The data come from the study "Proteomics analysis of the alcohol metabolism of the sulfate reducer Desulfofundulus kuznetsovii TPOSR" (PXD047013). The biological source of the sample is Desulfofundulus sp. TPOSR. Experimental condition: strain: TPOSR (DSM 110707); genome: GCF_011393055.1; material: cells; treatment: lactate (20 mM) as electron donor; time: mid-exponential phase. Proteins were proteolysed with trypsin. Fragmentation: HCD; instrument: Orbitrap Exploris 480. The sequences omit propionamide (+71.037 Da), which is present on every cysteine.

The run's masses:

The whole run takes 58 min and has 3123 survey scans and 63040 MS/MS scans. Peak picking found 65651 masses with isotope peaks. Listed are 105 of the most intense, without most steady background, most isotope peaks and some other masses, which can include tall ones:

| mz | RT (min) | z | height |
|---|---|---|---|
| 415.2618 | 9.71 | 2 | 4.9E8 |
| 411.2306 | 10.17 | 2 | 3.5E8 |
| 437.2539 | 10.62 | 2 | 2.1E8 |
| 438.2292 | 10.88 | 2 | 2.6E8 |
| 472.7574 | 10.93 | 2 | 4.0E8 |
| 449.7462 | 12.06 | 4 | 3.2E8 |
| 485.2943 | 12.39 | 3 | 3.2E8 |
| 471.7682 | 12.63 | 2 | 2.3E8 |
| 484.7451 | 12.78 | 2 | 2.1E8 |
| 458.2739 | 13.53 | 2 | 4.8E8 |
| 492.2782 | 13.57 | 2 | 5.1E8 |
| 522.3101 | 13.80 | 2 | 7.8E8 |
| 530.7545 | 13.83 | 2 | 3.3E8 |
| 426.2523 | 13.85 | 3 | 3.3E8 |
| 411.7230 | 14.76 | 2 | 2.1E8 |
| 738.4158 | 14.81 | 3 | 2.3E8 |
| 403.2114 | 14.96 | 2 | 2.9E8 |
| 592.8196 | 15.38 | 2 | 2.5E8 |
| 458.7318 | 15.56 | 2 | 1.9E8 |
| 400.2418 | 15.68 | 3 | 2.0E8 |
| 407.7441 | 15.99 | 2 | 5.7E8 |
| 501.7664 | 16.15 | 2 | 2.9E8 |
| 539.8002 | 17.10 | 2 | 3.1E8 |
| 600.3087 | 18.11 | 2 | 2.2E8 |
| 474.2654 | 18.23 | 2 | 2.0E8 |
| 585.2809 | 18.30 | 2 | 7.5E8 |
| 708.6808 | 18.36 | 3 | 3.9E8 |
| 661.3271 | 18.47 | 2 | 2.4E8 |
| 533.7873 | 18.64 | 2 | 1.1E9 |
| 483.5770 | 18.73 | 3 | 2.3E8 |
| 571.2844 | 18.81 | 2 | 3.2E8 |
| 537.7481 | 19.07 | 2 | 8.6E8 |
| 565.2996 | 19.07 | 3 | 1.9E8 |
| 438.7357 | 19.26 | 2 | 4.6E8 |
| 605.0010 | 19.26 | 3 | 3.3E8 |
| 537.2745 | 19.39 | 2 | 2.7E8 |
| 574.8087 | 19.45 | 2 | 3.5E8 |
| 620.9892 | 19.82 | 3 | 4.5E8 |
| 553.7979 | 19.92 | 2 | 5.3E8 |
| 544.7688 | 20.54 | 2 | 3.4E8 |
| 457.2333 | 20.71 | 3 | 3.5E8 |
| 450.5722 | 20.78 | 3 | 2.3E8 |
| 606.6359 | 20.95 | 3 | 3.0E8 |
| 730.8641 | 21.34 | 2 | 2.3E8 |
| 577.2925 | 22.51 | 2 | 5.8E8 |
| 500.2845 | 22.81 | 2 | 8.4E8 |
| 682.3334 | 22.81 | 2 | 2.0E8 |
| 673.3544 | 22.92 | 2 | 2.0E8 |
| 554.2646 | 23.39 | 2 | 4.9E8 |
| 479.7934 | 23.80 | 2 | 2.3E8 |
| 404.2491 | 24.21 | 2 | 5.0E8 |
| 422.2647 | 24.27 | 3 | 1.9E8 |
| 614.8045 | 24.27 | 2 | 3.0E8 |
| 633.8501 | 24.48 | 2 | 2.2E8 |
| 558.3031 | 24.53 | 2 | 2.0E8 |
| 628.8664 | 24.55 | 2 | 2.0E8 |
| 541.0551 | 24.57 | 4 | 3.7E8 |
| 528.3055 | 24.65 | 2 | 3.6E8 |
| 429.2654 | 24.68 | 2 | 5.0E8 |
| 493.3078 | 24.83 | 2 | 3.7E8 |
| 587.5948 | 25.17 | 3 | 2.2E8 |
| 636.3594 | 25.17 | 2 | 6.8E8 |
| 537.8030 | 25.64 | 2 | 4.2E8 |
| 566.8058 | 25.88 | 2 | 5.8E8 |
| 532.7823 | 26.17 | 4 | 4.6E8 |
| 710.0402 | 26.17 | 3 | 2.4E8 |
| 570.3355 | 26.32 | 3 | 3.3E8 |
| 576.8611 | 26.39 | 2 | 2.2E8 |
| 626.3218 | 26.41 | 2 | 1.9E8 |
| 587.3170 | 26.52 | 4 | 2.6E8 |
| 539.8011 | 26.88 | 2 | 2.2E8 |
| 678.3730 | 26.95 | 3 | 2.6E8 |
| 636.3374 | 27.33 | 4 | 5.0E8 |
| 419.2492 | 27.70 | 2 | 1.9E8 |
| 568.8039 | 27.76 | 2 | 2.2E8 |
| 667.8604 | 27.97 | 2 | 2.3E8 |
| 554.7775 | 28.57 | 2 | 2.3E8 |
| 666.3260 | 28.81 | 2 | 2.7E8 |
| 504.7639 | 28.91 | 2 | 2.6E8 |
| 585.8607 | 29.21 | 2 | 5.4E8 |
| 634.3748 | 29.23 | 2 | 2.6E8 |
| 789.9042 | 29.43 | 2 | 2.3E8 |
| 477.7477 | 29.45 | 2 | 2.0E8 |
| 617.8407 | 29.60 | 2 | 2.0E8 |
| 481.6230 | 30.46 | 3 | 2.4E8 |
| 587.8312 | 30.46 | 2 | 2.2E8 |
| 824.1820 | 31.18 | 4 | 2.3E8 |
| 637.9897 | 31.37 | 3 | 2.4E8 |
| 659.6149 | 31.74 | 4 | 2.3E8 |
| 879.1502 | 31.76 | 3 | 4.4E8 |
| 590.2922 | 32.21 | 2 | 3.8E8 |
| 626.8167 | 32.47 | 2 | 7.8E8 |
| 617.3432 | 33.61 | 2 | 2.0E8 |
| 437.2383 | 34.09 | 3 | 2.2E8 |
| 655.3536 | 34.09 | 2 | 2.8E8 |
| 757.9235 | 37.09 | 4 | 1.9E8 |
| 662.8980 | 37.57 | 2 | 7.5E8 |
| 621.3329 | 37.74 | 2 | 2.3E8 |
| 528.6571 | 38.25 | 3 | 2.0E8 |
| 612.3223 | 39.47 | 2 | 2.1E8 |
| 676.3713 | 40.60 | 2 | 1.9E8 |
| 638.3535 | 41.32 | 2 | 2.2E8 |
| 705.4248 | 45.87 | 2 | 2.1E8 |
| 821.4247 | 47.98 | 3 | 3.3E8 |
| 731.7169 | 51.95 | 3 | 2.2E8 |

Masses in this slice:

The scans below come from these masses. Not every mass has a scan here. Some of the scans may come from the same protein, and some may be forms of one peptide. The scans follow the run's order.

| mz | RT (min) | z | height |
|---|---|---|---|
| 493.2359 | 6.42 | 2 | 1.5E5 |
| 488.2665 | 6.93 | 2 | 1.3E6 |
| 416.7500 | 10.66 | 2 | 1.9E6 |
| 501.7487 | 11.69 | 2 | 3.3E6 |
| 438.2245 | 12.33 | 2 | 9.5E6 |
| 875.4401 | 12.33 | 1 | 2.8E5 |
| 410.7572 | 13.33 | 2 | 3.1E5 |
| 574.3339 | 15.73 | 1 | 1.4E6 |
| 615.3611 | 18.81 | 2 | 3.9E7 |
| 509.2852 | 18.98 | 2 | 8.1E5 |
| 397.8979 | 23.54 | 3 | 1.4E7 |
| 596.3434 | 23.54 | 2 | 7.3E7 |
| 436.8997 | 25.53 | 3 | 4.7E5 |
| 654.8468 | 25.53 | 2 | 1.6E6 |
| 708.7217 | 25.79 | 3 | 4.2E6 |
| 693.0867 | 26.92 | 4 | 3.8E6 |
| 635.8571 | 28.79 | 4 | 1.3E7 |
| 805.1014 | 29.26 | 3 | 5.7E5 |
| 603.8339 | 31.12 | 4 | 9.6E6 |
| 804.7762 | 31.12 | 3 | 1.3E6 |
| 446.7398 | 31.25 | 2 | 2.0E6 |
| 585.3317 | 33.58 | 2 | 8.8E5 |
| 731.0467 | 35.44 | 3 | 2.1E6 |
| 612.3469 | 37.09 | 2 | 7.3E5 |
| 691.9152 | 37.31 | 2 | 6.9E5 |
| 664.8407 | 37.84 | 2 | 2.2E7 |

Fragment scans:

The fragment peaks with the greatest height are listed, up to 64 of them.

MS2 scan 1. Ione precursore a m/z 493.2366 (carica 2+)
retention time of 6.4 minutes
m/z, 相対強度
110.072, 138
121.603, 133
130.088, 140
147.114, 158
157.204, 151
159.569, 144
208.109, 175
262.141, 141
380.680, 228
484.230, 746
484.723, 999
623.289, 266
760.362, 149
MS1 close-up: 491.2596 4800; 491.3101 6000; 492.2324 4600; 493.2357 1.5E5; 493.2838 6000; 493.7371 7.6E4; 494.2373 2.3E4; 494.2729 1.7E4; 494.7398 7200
Peak annotations:
* 110.072 = Imm-H
* 130.088 = y1-NH3
* 147.114 = y1
* 208.109 = b2-H2O
* 262.141 = y2
* 380.680 = y6 2+
* 484.230 = precursor-H2O 2+
* 484.723 = precursor-NH3 2+
* 623.289 = y5
Candidate: QPHHSHDK
Probability: 0.85
From: Predicted transposase YdaD (SAMN02745219_03508, A0A1M6MR81, Desulfofundulus thermosubterraneus)

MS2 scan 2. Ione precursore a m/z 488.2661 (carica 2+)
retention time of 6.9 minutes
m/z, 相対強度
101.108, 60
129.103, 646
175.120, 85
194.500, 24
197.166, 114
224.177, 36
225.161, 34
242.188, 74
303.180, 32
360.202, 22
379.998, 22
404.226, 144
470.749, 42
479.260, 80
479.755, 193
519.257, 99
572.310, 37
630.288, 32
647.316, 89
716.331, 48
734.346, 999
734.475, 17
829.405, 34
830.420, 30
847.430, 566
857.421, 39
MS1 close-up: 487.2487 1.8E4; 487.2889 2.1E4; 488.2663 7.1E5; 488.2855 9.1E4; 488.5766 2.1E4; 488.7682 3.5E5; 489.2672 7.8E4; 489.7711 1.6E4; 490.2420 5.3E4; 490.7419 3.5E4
Peak annotations:
* 101.108 = a1
* 175.120 = y1
* 224.177 = b2-H2O
* 225.161 = b2-NH3
* 242.188 = b2
* 303.180 = y2
* 404.226 = y3
* 479.260 = precursor-H2O 2+
* 479.755 = precursor-NH3 2+
* 519.257 = y4
* 572.310 = b5
* 630.288 = y5-NH3
* 647.316 = y5
* 716.331 = y6-H2O
* 734.346 = y6
* 847.430 = y7
Candidate: KLSQDTQR
Probability: 0.99
From: Chemotaxis protein (GFC01_17575, A0A6N7IWU8, Desulfofundulus thermobenzoicus)

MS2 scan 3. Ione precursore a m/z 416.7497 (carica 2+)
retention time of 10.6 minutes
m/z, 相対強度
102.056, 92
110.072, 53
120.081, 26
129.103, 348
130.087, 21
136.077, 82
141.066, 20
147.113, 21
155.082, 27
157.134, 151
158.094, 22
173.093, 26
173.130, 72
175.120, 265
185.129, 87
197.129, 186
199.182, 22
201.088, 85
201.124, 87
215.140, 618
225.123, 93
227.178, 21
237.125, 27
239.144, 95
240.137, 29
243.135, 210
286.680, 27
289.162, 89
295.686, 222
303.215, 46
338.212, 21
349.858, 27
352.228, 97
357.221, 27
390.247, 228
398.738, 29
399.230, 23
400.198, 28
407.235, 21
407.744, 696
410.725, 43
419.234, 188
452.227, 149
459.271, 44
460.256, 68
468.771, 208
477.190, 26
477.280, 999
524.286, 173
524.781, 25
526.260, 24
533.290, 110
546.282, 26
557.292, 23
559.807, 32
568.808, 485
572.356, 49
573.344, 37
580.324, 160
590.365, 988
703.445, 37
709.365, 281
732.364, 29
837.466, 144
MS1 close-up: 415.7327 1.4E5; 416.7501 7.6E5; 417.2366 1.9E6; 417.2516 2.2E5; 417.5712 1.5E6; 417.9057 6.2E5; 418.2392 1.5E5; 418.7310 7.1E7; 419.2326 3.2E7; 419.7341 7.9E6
Peak annotations:
* 102.056 = a1
* 158.094 = y1-NH3
* 173.130 = LS-CO internal
* 175.120 = y1
* 199.182 = LL-CO internal
* 201.124 = LS internal
* 215.140 = a2
* 225.123 = b2-H2O
* 227.178 = LL internal
* 239.144 = y4 2+
* 243.135 = b2
* 286.680 = y5-H2O 2+
* 295.686 = y5 2+
* 303.215 = y2
* 338.212 = b3-H2O
* 352.228 = y6 2+
* 390.247 = y3
* 407.744 = precursor-H2O 2+
* 459.271 = y4-H2O
* 460.256 = y4-NH3
* 477.280 = y4
* 572.356 = y5-H2O
* 573.344 = y5-NH3
* 590.365 = y5
* 703.445 = y6
Candidate: ELLSSKR
Probability: 0.99
From: Predicted transposase YdaD (SAMN02745219_03508, A0A1M6MR81, Desulfofundulus thermosubterraneus)

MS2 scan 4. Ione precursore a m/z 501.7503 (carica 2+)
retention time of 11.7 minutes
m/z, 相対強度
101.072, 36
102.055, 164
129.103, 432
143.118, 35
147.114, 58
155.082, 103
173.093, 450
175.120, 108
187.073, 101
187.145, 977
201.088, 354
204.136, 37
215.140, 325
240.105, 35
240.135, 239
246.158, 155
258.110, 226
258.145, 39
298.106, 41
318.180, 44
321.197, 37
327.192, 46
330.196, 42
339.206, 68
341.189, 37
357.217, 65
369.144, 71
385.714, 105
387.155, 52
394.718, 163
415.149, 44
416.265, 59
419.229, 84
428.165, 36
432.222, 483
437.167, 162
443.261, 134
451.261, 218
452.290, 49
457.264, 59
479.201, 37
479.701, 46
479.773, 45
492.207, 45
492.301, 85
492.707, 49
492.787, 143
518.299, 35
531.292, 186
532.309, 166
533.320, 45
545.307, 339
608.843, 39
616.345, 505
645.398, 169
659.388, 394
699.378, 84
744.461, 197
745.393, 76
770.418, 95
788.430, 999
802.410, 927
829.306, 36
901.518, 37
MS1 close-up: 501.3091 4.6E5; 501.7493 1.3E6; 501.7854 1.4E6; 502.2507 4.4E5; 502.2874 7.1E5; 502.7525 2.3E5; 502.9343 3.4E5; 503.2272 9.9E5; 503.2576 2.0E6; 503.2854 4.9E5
Peak annotations:
* 102.055 = Imm-E
* 173.093 = a2
* 175.120 = y1
* 201.088 = b2
* 246.158 = y2
* 258.110 = b3
* 369.144 = b4-H2O
* 387.155 = b4
* 432.222 = y4
* 545.307 = y5
* 616.345 = y6
* 745.393 = y7
* 802.410 = y8
Candidate: AEGEAIGEAR
Probability: 0.99
From: Predicted transposase YdaD (SAMN02745219_03508, A0A1M6MR81, Desulfofundulus thermosubterraneus)

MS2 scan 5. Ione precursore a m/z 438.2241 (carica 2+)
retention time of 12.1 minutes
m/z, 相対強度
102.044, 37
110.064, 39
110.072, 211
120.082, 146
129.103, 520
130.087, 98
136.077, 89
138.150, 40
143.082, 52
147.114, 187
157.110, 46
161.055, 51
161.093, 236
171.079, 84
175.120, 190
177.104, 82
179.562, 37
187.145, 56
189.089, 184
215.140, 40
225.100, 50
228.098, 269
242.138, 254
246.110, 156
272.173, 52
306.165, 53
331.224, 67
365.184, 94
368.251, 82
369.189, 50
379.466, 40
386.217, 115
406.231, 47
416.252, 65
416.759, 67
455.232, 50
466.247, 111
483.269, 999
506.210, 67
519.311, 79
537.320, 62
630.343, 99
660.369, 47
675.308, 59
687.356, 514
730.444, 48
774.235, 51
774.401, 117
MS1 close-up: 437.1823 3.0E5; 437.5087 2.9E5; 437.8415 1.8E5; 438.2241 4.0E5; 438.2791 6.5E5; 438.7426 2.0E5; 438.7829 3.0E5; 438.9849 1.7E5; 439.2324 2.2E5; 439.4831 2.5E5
Peak annotations:
* 120.082 = Imm-F
* 157.110 = y1-H2O
* 161.093 = a2
* 171.079 = b2-H2O
* 175.120 = y1
* 189.089 = b2
* 228.098 = b3-H2O
* 242.138 = y4 2+
* 246.110 = b3
* 369.189 = y3-NH3
* 386.217 = y3
* 466.247 = y4-NH3
* 483.269 = y4
* 630.343 = y5
* 687.356 = y6
* 774.401 = y7
Candidate: TSGFPPNR
Probability: 0.99
From: Malate dehydrogenase (mdh, A0A1M6BJ77, Desulfofundulus thermosubterraneus)

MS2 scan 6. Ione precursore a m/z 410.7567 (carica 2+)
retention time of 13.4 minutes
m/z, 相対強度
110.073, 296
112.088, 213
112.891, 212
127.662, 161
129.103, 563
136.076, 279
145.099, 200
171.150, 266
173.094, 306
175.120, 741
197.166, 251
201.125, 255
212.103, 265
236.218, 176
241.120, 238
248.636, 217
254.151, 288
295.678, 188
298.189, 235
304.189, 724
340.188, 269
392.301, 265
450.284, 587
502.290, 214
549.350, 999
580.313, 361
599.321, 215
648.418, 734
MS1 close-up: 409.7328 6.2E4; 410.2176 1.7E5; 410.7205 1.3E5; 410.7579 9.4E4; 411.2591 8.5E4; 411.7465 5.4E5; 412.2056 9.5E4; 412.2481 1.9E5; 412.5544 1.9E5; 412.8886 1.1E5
Peak annotations:
* 112.088 = Imm-R-NH3
* 145.099 = a2
* 173.094 = b2
* 175.120 = y1
* 254.151 = b3-H2O
* 450.284 = y3
* 549.350 = y4
* 648.418 = y5
Candidate: TAVVKFR
Probability: 0.75
From: Uncharacterized protein (GFC01_10890, A0A6N7IUH0, Desulfofundulus thermobenzoicus), if the peptide is right

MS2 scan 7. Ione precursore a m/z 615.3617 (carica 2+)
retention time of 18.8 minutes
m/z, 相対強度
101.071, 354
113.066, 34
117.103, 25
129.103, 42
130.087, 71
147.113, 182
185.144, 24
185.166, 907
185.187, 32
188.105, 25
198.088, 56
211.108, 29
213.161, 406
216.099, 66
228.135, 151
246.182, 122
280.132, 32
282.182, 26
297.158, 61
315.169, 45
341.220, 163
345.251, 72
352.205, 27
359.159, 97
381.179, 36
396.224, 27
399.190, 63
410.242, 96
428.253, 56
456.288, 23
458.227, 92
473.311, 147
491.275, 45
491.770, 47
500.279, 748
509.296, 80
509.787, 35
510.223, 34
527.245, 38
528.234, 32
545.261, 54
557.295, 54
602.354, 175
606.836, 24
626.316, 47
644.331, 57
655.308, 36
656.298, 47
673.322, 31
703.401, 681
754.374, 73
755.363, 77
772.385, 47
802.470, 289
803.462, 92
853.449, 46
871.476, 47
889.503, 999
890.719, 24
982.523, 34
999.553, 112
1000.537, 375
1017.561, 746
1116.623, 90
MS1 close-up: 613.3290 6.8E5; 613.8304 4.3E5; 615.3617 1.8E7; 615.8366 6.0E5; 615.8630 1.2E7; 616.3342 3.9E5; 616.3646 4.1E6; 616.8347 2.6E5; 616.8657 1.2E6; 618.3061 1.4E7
Peak annotations:
* 101.071 = Imm-Q
* 129.103 = y1-H2O
* 130.087 = y1-NH3
* 147.113 = y1
* 185.166 = a2
* 188.105 = QS-CO internal
* 198.088 = QS-H2O internal
* 213.161 = b2
* 216.099 = QS internal
* 228.135 = VQ internal
* 246.182 = y2
* 297.158 = VQS-H2O internal
* 315.169 = VQS internal
* 341.220 = b3
* 345.251 = y3
* 352.205 = y6 2+
* 359.159 = TEQ internal
* 410.242 = b4-H2O
* 428.253 = b4
* 456.288 = y4-NH3
* 458.227 = VTEQ internal
* 473.311 = y4
* 500.279 = y9-H2O 2+
* 602.354 = y5
* 703.401 = y6
* 802.470 = y7
* 889.503 = y8
* 999.553 = y9-H2O
* 1000.537 = y9-NH3
* 1017.561 = y9
* 1116.623 = y10
Candidate: IVQSVTEQVVK
Probability: 0.99
From: Malate dehydrogenase (mdh, A0A1M6BJ77, Desulfofundulus thermosubterraneus)

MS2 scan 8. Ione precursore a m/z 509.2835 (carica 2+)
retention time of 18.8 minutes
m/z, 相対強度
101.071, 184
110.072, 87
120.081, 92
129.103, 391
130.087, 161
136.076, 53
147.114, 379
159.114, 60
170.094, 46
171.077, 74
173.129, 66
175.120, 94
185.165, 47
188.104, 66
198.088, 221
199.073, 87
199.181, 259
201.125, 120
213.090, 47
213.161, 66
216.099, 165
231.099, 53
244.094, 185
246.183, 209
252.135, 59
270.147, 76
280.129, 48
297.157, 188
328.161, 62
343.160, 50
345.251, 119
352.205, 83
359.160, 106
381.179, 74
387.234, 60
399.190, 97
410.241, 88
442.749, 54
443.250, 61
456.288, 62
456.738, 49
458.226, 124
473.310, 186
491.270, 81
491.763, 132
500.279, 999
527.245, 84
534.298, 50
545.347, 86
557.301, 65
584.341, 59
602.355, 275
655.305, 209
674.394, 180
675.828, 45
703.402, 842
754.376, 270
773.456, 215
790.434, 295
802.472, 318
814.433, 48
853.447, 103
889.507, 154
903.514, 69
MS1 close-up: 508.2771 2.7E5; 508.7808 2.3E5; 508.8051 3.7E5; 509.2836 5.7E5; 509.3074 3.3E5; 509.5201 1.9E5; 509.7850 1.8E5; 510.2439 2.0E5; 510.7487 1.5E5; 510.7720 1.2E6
Relative to scan 7, the neutral mass is about 212.16 Da lighter. The peaks in common include scan 7's y2, y3, y4, y5, y6, y6 2+, y7 and y8. Moved by the same mass: that scan's b4 to 216.099 (b2 here).
Peak annotations:
* 101.071 = a1
* 129.103 = y1-H2O
* 130.087 = y1-NH3
* 147.114 = y1
* 173.129 = VT-CO internal
* 188.104 = a2
* 198.088 = b2-H2O
* 199.073 = b2-NH3
* 201.125 = VT internal
* 213.090 = TE-H2O internal
* 216.099 = b2
* 231.099 = TE internal
* 246.183 = y2
* 297.157 = b3-H2O
* 345.251 = y3
* 352.205 = y6 2+
* 359.160 = TEQ internal
* 399.190 = b4-NH3
* 456.288 = y4-NH3
* 458.226 = VTEQ internal
* 473.310 = y4
* 500.279 = precursor-H2O 2+
* 527.245 = b5-H2O
* 584.341 = y5-H2O
* 602.355 = y5
* 655.305 = b6-H2O
* 703.402 = y6
* 754.376 = b7-H2O
* 802.472 = y7
* 853.447 = b8-H2O
* 889.507 = y8
Candidate: QSVTEQVVK
Probability: 0.99
From: Malate dehydrogenase (mdh, A0A1M6BJ77, Desulfofundulus thermosubterraneus)

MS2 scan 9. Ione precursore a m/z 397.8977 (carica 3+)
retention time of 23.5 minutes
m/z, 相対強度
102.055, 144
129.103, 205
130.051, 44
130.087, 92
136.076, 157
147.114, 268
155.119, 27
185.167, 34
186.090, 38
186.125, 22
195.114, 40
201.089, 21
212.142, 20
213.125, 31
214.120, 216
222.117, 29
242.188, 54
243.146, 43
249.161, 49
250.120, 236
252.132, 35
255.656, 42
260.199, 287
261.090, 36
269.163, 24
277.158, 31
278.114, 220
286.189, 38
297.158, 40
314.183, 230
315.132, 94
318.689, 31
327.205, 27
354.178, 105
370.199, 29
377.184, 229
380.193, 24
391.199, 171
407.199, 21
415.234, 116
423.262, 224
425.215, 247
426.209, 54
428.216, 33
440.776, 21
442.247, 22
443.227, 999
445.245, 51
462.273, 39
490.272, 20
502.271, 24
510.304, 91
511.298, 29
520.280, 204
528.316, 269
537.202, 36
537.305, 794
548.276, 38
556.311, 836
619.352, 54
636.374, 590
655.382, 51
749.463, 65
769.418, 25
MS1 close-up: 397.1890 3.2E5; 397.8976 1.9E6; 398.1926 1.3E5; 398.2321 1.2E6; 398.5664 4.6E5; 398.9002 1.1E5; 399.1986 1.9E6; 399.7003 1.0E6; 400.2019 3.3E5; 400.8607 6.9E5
Peak annotations:
* 102.055 = Imm-E
* 129.103 = y1-H2O
* 130.087 = y1-NH3
* 136.076 = Imm-Y
* 147.114 = y1
* 186.090 = GGA internal
* 186.125 = b2
* 201.089 = AE internal
* 214.120 = VN internal
* 222.117 = b5 2+
* 242.188 = y2-H2O
* 243.146 = b3
* 249.161 = YL-CO internal
* 250.120 = NY-CO internal
* 260.199 = y2
* 277.158 = YL internal
* 278.114 = NY internal
* 286.189 = a4
* 297.158 = b4-NH3
* 314.183 = b4
* 315.132 = GGAE internal
* 318.689 = y5 2+
* 327.205 = IVN internal
* 377.184 = VNY internal
* 391.199 = NYL internal
* 415.234 = a5
* 423.262 = y3
* 425.215 = b5-H2O
* 443.227 = b5
* 490.272 = IVNY internal
* 520.280 = y4-NH3
* 528.316 = a6
* 537.305 = y4
* 556.311 = b6
* 619.352 = y5-NH3
* 636.374 = y5
* 655.382 = b7
* 749.463 = y6
* 769.418 = b8
Candidate: KGGAEIVNYLK
Probability: 0.99
From: Malate dehydrogenase (mdh, A0A1M6BJ77, Desulfofundulus thermosubterraneus)

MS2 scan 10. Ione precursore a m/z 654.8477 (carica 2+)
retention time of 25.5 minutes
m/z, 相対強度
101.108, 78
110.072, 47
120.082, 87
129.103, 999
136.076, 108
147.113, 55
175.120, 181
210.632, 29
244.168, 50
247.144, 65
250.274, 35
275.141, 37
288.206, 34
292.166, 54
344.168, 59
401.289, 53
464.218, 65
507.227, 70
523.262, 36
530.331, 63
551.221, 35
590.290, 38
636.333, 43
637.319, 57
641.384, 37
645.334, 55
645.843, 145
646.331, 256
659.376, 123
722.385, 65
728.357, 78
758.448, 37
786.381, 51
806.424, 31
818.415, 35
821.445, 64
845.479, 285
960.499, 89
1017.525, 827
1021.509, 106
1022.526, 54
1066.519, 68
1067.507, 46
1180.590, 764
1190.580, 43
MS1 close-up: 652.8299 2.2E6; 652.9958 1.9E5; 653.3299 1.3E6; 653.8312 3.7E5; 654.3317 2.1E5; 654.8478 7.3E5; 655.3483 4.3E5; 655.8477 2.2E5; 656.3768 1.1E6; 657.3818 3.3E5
Peak annotations:
* 101.108 = a1
* 136.076 = Imm-Y
* 175.120 = y1
* 275.141 = b2-NH3
* 288.206 = y2
* 292.166 = b2
* 401.289 = y3
* 464.218 = b4
* 530.331 = y4
* 645.843 = precursor-H2O 2+
* 646.331 = precursor-NH3 2+
* 659.376 = y5
* 758.448 = y6
* 845.479 = y7
* 960.499 = y8
* 1017.525 = y9
* 1180.590 = y10
Candidate: KYGDSVEEILR
Probability: 0.99
From: DNA repair protein RecN (SAMN02745219_02221, A0A1M6I6M8, Desulfofundulus thermosubterraneus)

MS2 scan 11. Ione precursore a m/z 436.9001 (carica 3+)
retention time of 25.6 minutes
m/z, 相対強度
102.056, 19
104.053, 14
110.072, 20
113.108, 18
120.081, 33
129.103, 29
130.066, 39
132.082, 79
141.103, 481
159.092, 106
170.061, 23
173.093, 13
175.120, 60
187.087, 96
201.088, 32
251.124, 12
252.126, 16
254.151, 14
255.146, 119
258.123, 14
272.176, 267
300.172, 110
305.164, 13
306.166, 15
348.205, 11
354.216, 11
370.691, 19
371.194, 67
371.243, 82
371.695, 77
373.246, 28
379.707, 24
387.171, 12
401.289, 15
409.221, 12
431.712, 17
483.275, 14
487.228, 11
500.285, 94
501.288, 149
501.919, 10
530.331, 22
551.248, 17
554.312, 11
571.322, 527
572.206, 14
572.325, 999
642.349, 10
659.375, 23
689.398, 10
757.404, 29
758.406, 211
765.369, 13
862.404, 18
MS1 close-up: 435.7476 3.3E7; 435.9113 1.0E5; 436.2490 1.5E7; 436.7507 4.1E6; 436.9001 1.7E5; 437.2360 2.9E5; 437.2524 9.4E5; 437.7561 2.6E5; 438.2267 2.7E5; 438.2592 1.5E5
Same neutral mass as scan 10, in a different charge state and at about the same time. Recurring here: scan 10's y1, y3, y4 and y5.
Peak annotations:
* 102.056 = Imm-E
* 175.120 = y1
* 401.289 = y3
* 530.331 = y4
* 551.248 = b5
* 642.349 = y5-NH3
* 659.375 = y5
Candidate: KYGDSVEEILR
Probability: 0.90
From: DNA repair protein RecN (SAMN02745219_02221, A0A1M6I6M8, Desulfofundulus thermosubterraneus)
Probable second peptide in the scan: LWAEVPR (2+, m/z 435.75): b2 300.172, y3 371.243, y4 500.285, y5 571.322, y6 757.404

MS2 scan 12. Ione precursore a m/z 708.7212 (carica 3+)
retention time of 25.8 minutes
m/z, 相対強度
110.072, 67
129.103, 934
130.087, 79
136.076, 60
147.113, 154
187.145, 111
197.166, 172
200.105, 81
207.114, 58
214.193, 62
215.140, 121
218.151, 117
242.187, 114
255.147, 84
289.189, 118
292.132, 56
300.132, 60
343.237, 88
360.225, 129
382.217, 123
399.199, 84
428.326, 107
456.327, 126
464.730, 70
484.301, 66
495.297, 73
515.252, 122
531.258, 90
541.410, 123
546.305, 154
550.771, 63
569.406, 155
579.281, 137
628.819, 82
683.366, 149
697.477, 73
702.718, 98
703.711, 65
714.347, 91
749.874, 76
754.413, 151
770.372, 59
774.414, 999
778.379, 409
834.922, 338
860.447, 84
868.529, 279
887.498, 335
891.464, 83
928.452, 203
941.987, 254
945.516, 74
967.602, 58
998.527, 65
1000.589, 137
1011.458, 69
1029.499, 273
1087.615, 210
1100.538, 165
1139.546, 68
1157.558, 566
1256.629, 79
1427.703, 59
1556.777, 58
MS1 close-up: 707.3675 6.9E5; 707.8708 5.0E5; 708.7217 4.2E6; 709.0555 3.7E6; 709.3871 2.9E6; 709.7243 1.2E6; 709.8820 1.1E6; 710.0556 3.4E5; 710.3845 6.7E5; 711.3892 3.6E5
Peak annotations: no assignments
Candidate: no reliable match

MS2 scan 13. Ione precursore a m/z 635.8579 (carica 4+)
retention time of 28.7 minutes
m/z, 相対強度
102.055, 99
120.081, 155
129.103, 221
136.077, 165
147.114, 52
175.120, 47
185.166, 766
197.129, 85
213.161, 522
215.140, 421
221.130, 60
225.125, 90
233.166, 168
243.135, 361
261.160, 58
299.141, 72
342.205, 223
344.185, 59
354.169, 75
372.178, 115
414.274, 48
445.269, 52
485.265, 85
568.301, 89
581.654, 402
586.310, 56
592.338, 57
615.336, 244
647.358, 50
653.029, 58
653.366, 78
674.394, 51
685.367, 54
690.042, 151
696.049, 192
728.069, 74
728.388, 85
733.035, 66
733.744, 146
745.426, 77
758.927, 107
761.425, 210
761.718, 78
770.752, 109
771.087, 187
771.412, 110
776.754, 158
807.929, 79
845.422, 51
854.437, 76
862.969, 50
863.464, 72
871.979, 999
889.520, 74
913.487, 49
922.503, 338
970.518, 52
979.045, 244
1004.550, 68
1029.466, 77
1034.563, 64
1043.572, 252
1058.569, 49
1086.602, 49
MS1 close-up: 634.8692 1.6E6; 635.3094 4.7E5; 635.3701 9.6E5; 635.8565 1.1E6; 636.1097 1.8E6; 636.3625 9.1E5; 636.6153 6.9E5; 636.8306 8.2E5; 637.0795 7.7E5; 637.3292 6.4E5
Peak annotations:
* 102.055 = Imm-E
* 129.103 = y1-H2O
* 147.114 = y1
* 185.166 = a2
* 197.129 = LT-H2O internal
* 213.161 = b2
* 215.140 = LT internal
* 225.125 = LE-H2O internal
* 243.135 = LE internal
* 342.205 = b3
* 344.185 = ELT internal
* 354.169 = EIE-H2O internal
* 372.178 = EIE internal
* 445.269 = y8 2+
* 485.265 = LEIE internal
* 581.654 = y16 3+
* 615.336 = y17 3+
* 653.029 = y18 3+
* 653.366 = y18 3+ isotope
* 674.394 = y6
* 696.049 = y19 3+
* 733.744 = y20 3+
* 758.927 = y14 2+
* 761.425 = y7
* 776.754 = y21 3+
* 862.969 = y16-H2O 2+
* 863.464 = y16-NH3 2+
* 871.979 = y16 2+
* 889.520 = y8
* 913.487 = y17-H2O 2+
* 922.503 = y17 2+
* 970.518 = y18-NH3 2+
* 979.045 = y18 2+
* 1004.550 = y9
* 1034.563 = y19-H2O 2+
* 1043.572 = y19 2+
Candidate: VLEIELTPEEKAALDKSANSVRK
Probability: 0.99
From: Malate dehydrogenase (mdh, A0A1M6BJ77, Desulfofundulus thermosubterraneus)

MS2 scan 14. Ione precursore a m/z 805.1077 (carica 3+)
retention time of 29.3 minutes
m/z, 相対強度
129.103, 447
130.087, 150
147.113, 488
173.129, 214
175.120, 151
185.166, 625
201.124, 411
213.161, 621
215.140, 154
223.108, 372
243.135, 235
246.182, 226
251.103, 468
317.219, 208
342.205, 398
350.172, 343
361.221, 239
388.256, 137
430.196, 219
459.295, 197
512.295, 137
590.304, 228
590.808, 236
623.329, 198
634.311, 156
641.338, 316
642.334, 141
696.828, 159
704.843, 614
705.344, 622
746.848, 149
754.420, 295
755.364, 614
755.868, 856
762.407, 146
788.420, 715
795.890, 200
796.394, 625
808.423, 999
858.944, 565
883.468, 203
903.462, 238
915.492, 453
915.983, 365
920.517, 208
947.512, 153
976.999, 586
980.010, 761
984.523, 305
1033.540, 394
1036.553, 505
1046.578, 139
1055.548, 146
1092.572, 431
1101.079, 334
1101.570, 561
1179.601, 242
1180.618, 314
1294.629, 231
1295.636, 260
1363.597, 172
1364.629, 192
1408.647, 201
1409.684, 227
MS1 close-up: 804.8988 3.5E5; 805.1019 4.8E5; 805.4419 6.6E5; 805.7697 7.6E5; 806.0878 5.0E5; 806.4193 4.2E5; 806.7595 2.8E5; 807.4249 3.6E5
Relative to scan 13, this peptide measures about 127.10 Da lighter. The peaks in common include scan 13's b2 and b3. Shifted by that mass, divided by the ion's charge: that scan's y7 to 634.311 (y6 here), y8 to 762.407 (y7 here), y16 2+ to 808.423 (y15 2+ here), y17 2+ to 858.944 (y16 2+ here), y18 2+ to 915.492 (y17 2+ here).
Peak annotations:
* 175.120 = y1
* 185.166 = a2
* 213.161 = b2
* 342.205 = b3
* 361.221 = y3
* 634.311 = y6
* 762.407 = y7
* 808.423 = y15 2+
* 858.944 = y16 2+
* 915.492 = y17 2+
* 980.010 = y18 2+
* 1036.553 = y19 2+
* 1092.572 = y20-NH3 2+
* 1101.079 = y20 2+
Candidate: VLEIELTPEEKAALDKSAN[Deamidated]SVR
Probability: 0.85
From: Malate dehydrogenase (mdh, A0A1M6BJ77, Desulfofundulus thermosubterraneus)

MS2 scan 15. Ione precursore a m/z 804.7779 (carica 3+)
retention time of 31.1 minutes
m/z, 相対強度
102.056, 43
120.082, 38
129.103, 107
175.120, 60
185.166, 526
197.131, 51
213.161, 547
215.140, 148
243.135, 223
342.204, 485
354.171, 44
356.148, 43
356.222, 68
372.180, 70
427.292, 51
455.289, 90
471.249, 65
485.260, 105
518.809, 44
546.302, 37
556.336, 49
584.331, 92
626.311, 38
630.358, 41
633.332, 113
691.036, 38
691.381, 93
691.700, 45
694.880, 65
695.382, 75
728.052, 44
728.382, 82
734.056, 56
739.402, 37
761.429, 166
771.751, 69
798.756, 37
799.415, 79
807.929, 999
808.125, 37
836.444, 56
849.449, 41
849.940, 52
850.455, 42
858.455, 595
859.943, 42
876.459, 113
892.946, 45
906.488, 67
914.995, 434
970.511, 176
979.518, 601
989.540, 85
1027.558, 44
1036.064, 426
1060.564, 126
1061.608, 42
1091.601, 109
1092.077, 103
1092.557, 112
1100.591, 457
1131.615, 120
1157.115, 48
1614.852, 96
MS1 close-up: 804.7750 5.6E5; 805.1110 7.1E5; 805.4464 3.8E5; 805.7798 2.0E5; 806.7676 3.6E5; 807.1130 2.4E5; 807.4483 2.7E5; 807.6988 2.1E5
Against scan 14, the neutral mass is about 0.99 Da lighter. Shared peaks include that scan's b2, b3 and y1. Moved by the same mass, divided by the ion's charge: that scan's y6 to 633.332, y7 to 761.429, y15 2+ to 807.929, y16 2+ to 858.455, y17 2+ to 914.995.
Peak annotations:
* 102.056 = Imm-E
* 175.120 = y1
* 185.166 = a2
* 197.131 = LT-H2O internal
* 213.161 = b2
* 215.140 = LT internal
* 243.135 = LE internal
* 342.204 = b3
* 356.148 = PEE internal
* 356.222 = LEI internal
* 372.180 = EIE internal
* 427.292 = a4
* 455.289 = b4
* 485.260 = LEIE internal
* 546.302 = y5
* 556.336 = a5
* 584.331 = b5
* 630.358 = y12 2+
* 633.332 = y6
* 694.880 = y13 2+
* 695.382 = y13 2+ isotope
* 734.056 = y20 3+
* 761.429 = y7
* 771.751 = y21 3+
* 799.415 = y15-NH3 2+
* 807.929 = y15 2+
* 849.449 = y16-H2O 2+
* 849.940 = y16-NH3 2+
* 858.455 = y16 2+
* 876.459 = y8
* 906.488 = y17-NH3 2+
* 914.995 = y17 2+
* 970.511 = y18-H2O 2+
* 979.518 = y18 2+
* 989.540 = y9
* 1027.558 = y19-NH3 2+
* 1036.064 = y19 2+
* 1092.077 = y20-NH3 2+
* 1100.591 = y20 2+
* 1131.615 = y11
* 1157.115 = y21 2+
* 1614.852 = y15
Candidate: VLEIELTPEEKAALDKSANSVR
Probability: 0.99
From: Malate dehydrogenase (mdh, A0A1M6BJ77, Desulfofundulus thermosubterraneus)

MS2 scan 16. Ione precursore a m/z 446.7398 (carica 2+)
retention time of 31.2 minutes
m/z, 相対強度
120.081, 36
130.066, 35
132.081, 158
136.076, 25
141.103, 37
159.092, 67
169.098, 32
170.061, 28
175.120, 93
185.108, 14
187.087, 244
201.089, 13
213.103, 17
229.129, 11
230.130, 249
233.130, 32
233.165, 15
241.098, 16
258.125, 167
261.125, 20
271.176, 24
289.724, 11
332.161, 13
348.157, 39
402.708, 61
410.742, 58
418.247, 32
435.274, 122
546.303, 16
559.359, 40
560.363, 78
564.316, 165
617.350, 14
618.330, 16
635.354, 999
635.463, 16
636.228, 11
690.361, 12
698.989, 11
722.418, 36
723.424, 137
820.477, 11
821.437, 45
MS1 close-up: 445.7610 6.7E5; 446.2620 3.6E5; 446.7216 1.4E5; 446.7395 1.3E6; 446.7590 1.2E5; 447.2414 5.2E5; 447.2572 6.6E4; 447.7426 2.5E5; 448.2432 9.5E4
Peak annotations:
* 120.081 = Imm-F
* 159.092 = Imm-W
* 175.120 = y1
* 201.089 = AE internal
* 230.130 = a2
* 258.125 = b2
* 271.176 = y2-NH3
* 348.157 = AEF internal
* 402.708 = y6-NH3 2+
* 418.247 = y3-NH3
* 435.274 = y3
* 546.303 = y4-H2O
* 564.316 = y4
* 617.350 = y5-H2O
* 618.330 = y5-NH3
* 635.354 = y5
* 821.437 = y6
Candidate: AWAEFIR
Probability: 0.99
From: DNA repair protein RecN (SAMN02745219_02221, A0A1M6I6M8, Desulfofundulus thermosubterraneus)

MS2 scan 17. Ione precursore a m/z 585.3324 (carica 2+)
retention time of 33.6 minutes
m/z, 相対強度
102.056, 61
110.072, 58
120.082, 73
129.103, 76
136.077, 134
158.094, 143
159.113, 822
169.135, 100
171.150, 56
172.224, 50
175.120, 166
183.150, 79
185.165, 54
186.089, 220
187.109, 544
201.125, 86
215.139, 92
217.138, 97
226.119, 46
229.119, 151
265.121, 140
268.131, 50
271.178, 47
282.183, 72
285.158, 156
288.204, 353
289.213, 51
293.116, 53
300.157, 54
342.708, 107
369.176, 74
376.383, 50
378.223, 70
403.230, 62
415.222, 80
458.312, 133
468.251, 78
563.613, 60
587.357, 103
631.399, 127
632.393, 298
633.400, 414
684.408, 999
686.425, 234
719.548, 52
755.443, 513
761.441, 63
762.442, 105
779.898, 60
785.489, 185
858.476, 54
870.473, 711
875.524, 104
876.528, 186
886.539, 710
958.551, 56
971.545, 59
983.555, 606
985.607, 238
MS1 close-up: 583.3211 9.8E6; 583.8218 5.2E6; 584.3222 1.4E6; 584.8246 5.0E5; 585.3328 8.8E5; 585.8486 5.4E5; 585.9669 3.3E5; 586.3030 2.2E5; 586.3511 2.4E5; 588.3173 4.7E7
Peak annotations:
* 158.094 = y1-NH3
* 159.113 = a2
* 175.120 = y1
* 187.109 = b2
* 201.125 = LD-CO internal
* 229.119 = LD internal
* 271.178 = y2-NH3
* 282.183 = b3-H2O
* 288.204 = y2
* 300.157 = LDA internal
* 342.708 = y6 2+
* 378.223 = y7 2+
* 403.230 = y3
* 415.222 = b4
* 468.251 = b5-H2O
* 587.357 = y5
* 684.408 = y6
* 755.443 = y7
* 870.473 = y8
* 983.555 = y9
Candidate: SVLDAPLADLR
Probability: 0.99
From: Nicotinate-nucleotide pyrophosphorylase (GFC01_10170, A0A6N7IRS5, Desulfofundulus thermobenzoicus)

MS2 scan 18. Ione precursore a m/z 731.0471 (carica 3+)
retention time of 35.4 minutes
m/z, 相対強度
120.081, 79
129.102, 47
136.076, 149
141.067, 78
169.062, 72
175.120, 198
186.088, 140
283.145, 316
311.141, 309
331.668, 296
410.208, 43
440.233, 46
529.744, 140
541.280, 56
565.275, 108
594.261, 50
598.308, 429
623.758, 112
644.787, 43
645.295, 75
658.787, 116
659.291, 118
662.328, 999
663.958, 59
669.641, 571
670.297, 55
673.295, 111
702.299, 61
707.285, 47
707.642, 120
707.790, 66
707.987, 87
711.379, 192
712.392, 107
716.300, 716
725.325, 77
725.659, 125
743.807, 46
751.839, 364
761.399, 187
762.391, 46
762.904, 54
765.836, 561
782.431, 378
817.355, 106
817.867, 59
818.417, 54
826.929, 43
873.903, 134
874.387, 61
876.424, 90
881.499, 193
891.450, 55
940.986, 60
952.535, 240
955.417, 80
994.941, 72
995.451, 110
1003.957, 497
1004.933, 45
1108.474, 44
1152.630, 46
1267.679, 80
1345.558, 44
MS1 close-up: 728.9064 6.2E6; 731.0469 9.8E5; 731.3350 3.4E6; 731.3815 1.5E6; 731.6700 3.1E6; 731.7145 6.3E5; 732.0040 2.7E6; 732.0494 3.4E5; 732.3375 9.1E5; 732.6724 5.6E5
Peak annotations:
* 120.081 = Imm-F
* 136.076 = Imm-Y
* 175.120 = y1
* 283.145 = a2
* 311.141 = b2
* 410.208 = b3
* 440.233 = y4
* 541.280 = y5
* 598.308 = y6
* 711.379 = y7
* 712.392 = y15 2+
* 762.904 = y16 2+
* 782.431 = y8
* 818.417 = y17-NH3 2+
* 826.929 = y17 2+
* 881.499 = y9
* 891.450 = y18 2+
* 940.986 = y19 2+
* 952.535 = y10
* 1108.474 = b10-H2O
* 1152.630 = y12
* 1267.679 = y13
Candidate: YFVEQTGVDSLAVAIGTAHGR
Probability: 0.99
From: Fructose-bisphosphate aldolase, class II (SAMN02745219_02846, A0A1M6KCB1, Desulfofundulus thermosubterraneus)

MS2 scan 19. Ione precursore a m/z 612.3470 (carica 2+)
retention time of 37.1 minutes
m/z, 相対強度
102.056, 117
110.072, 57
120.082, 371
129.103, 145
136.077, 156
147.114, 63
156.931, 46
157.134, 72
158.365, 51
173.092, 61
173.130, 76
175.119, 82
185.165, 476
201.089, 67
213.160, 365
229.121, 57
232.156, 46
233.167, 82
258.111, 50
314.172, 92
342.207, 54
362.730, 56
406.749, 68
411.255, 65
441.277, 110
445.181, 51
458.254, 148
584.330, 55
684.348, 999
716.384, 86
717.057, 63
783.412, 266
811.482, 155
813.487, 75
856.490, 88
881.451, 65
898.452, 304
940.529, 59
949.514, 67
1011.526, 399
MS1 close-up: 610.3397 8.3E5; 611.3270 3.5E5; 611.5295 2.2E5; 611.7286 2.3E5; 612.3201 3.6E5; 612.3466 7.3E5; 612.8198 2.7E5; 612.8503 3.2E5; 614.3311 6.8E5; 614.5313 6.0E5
Peak annotations:
* 102.056 = Imm-E
* 175.119 = y1
* 185.165 = a2
* 213.160 = b2
* 229.121 = LD internal
* 441.277 = b4
* 458.254 = y3
* 684.348 = y5
* 783.412 = y6
* 898.452 = y7
* 1011.526 = y8
Candidate: VLLDVPEPWR
Probability: 0.99
From: tRNA (adenine(58)-N(1))-methyltransferase TrmI (SAMN02745219_00090, A0A1M6ABS0, Desulfofundulus thermosubterraneus)

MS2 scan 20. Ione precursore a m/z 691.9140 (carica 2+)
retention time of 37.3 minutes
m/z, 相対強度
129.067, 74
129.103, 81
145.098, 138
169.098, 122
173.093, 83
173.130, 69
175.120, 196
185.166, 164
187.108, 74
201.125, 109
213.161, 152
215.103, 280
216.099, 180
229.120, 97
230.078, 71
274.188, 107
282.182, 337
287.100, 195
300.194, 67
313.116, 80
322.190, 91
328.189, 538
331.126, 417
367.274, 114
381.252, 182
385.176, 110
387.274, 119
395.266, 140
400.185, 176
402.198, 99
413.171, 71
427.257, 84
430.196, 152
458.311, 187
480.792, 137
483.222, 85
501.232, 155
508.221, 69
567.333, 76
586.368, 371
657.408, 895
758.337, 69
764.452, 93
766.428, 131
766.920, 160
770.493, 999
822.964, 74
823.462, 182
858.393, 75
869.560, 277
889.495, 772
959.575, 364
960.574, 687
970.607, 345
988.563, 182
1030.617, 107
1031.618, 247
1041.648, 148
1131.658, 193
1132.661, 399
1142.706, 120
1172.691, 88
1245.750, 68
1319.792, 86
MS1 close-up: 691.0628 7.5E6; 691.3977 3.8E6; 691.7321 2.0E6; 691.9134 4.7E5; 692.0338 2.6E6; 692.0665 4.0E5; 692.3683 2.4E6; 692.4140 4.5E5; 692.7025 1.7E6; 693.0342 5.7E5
Peak annotations:
* 175.120 = y1
* 282.182 = b3
* 367.274 = a4
* 395.266 = b4
* 889.495 = y8
* 988.563 = y9
* 1172.691 = y11
Candidate: LPAIVPAVLYNGR
Probability: 0.90
From: a variant or close relative of Predicted transposase YdaD (SAMN02745219_03508, A0A1M6MR81, Desulfofundulus thermosubterraneus)
Probable second peptide in the scan: TNDVAGDGTTTATVLAQAIVR (3+, m/z 692.03): b2 216.099, y2 274.188, b3 331.126, y3 387.274, b4 430.196, y4 458.311, b5 501.232, y5 586.368, y6 657.408, y7 770.493, y8 869.560, y9 970.607, y10 1041.648

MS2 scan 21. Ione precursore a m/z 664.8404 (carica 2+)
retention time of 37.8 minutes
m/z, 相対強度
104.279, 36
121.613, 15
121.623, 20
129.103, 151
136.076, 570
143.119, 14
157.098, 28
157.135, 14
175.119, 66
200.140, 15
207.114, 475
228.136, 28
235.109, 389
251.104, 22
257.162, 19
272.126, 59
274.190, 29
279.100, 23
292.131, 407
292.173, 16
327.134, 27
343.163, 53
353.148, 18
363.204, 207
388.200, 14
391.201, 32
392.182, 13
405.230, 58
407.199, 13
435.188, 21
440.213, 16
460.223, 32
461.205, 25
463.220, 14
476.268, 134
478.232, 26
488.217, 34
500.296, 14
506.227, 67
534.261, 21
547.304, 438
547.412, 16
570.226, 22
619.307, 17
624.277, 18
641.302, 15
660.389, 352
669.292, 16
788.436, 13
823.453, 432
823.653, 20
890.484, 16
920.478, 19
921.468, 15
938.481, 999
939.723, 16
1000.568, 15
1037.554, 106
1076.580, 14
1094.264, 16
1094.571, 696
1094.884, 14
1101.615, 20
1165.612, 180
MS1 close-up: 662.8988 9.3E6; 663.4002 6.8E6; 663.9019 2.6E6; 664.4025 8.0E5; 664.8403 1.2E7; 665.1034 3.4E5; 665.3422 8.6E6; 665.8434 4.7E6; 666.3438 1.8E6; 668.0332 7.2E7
Peak annotations:
* 129.103 = GV-CO internal
* 136.076 = Imm-Y
* 157.098 = GV internal
* 175.119 = y1
* 207.114 = a2
* 228.136 = AGV internal
* 235.109 = b2
* 251.104 = DY-CO internal
* 257.162 = y2-NH3
* 272.126 = GVD internal
* 274.190 = y2
* 279.100 = DY internal
* 292.131 = b3
* 343.163 = AGVD internal
* 363.204 = a4
* 388.200 = y3-NH3
* 391.201 = b4
* 392.182 = DYI internal
* 405.230 = y3
* 435.188 = GVDY internal
* 463.220 = DYIA internal
* 476.268 = y4
* 478.232 = a5
* 488.217 = b5-H2O
* 506.227 = b5
* 547.304 = y5
* 660.389 = y6
* 669.292 = b6
* 823.453 = y7
* 920.478 = y8-H2O
* 938.481 = y8
* 1037.554 = y9
* 1094.571 = y10
* 1165.612 = y11
Candidate: YAGVDYIAAMVR
Probability: 0.99
From: Fructose-bisphosphate aldolase, class II (SAMN02745219_02846, A0A1M6KCB1, Desulfofundulus thermosubterraneus)

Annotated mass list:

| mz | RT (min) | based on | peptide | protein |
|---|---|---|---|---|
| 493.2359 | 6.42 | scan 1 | QPHHSHDK | Predicted transposase YdaD (A0A1M6MR81) |
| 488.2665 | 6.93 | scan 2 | KLSQDTQR | Chemotaxis protein (A0A6N7IWU8) |
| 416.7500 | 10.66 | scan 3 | ELLSSKR | Predicted transposase YdaD (A0A1M6MR81) |
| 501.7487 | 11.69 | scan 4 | AEGEAIGEAR | Predicted transposase YdaD (A0A1M6MR81) |
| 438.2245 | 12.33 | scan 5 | TSGFPPNR | mdh |
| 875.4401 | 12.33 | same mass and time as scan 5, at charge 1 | TSGFPPNR | mdh |
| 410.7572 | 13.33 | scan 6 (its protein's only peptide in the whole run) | TAVVKFR (uncertain) | Uncharacterized protein (A0A6N7IUH0), if the peptide is right (rests on one peptide) |
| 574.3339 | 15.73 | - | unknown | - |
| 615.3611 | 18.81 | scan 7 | IVQSVTEQVVK | mdh |
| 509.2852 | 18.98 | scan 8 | QSVTEQVVK | mdh |
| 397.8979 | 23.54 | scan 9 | KGGAEIVNYLK | mdh |
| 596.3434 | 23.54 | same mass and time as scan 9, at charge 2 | KGGAEIVNYLK | mdh |
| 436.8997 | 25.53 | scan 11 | KYGDSVEEILR | DNA repair protein RecN (A0A1M6I6M8) |
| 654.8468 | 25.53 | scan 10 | KYGDSVEEILR | DNA repair protein RecN (A0A1M6I6M8) |
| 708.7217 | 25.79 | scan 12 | unknown | - |
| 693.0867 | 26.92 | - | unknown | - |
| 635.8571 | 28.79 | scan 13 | VLEIELTPEEKAALDKSANSVRK | mdh |
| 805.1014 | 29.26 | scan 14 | VLEIELTPEEKAALDKSAN[Deamidated]SVR | mdh |
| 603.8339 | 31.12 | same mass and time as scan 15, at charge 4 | VLEIELTPEEKAALDKSANSVR | mdh |
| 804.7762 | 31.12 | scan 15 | VLEIELTPEEKAALDKSANSVR | mdh |
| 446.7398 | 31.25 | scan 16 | AWAEFIR | DNA repair protein RecN (A0A1M6I6M8) |
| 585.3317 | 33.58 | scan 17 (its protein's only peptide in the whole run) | SVLDAPLADLR | Nicotinate-nucleotide pyrophosphorylase (A0A6N7IRS5) (rests on one peptide) |
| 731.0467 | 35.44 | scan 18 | YFVEQTGVDSLAVAIGTAHGR | Fructose-bisphosphate aldolase, class II (A0A1M6KCB1) |
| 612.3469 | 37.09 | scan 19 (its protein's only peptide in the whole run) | VLLDVPEPWR | tRNA (adenine(58)-N(1))-methyltransferase TrmI (A0A1M6ABS0) (rests on one peptide) |
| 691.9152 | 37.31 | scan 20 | LPAIVPAVLYNGR | a variant or close relative of Predicted transposase YdaD (A0A1M6MR81) |
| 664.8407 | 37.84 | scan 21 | YAGVDYIAAMVR | Fructose-bisphosphate aldolase, class II (A0A1M6KCB1) |

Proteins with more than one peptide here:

- Scans 1, 3, 4 and 20: 4 peptides of Predicted transposase YdaD (SAMN02745219_03508, A0A1M6MR81, Desulfofundulus thermosubterraneus) or of its close relatives.
- Scans 5, 7, 8, 9, 13, 14 and 15: 6 peptides of Malate dehydrogenase (mdh, A0A1M6BJ77, Desulfofundulus thermosubterraneus). These scans cover residues 99-109, 133-140, 212-222 and 280-302 of its 310 residues.
- Scans 10, 11 and 16: 2 peptides of DNA repair protein RecN (SAMN02745219_02221, A0A1M6I6M8, Desulfofundulus thermosubterraneus). These scans cover residues 50-56 and 318-328 of its 563 residues.
- Scans 18 and 21: 2 peptides of Fructose-bisphosphate aldolase, class II (SAMN02745219_02846, A0A1M6KCB1, Desulfofundulus thermosubterraneus). These scans cover residues 56-67 and 162-182 of its 286 residues.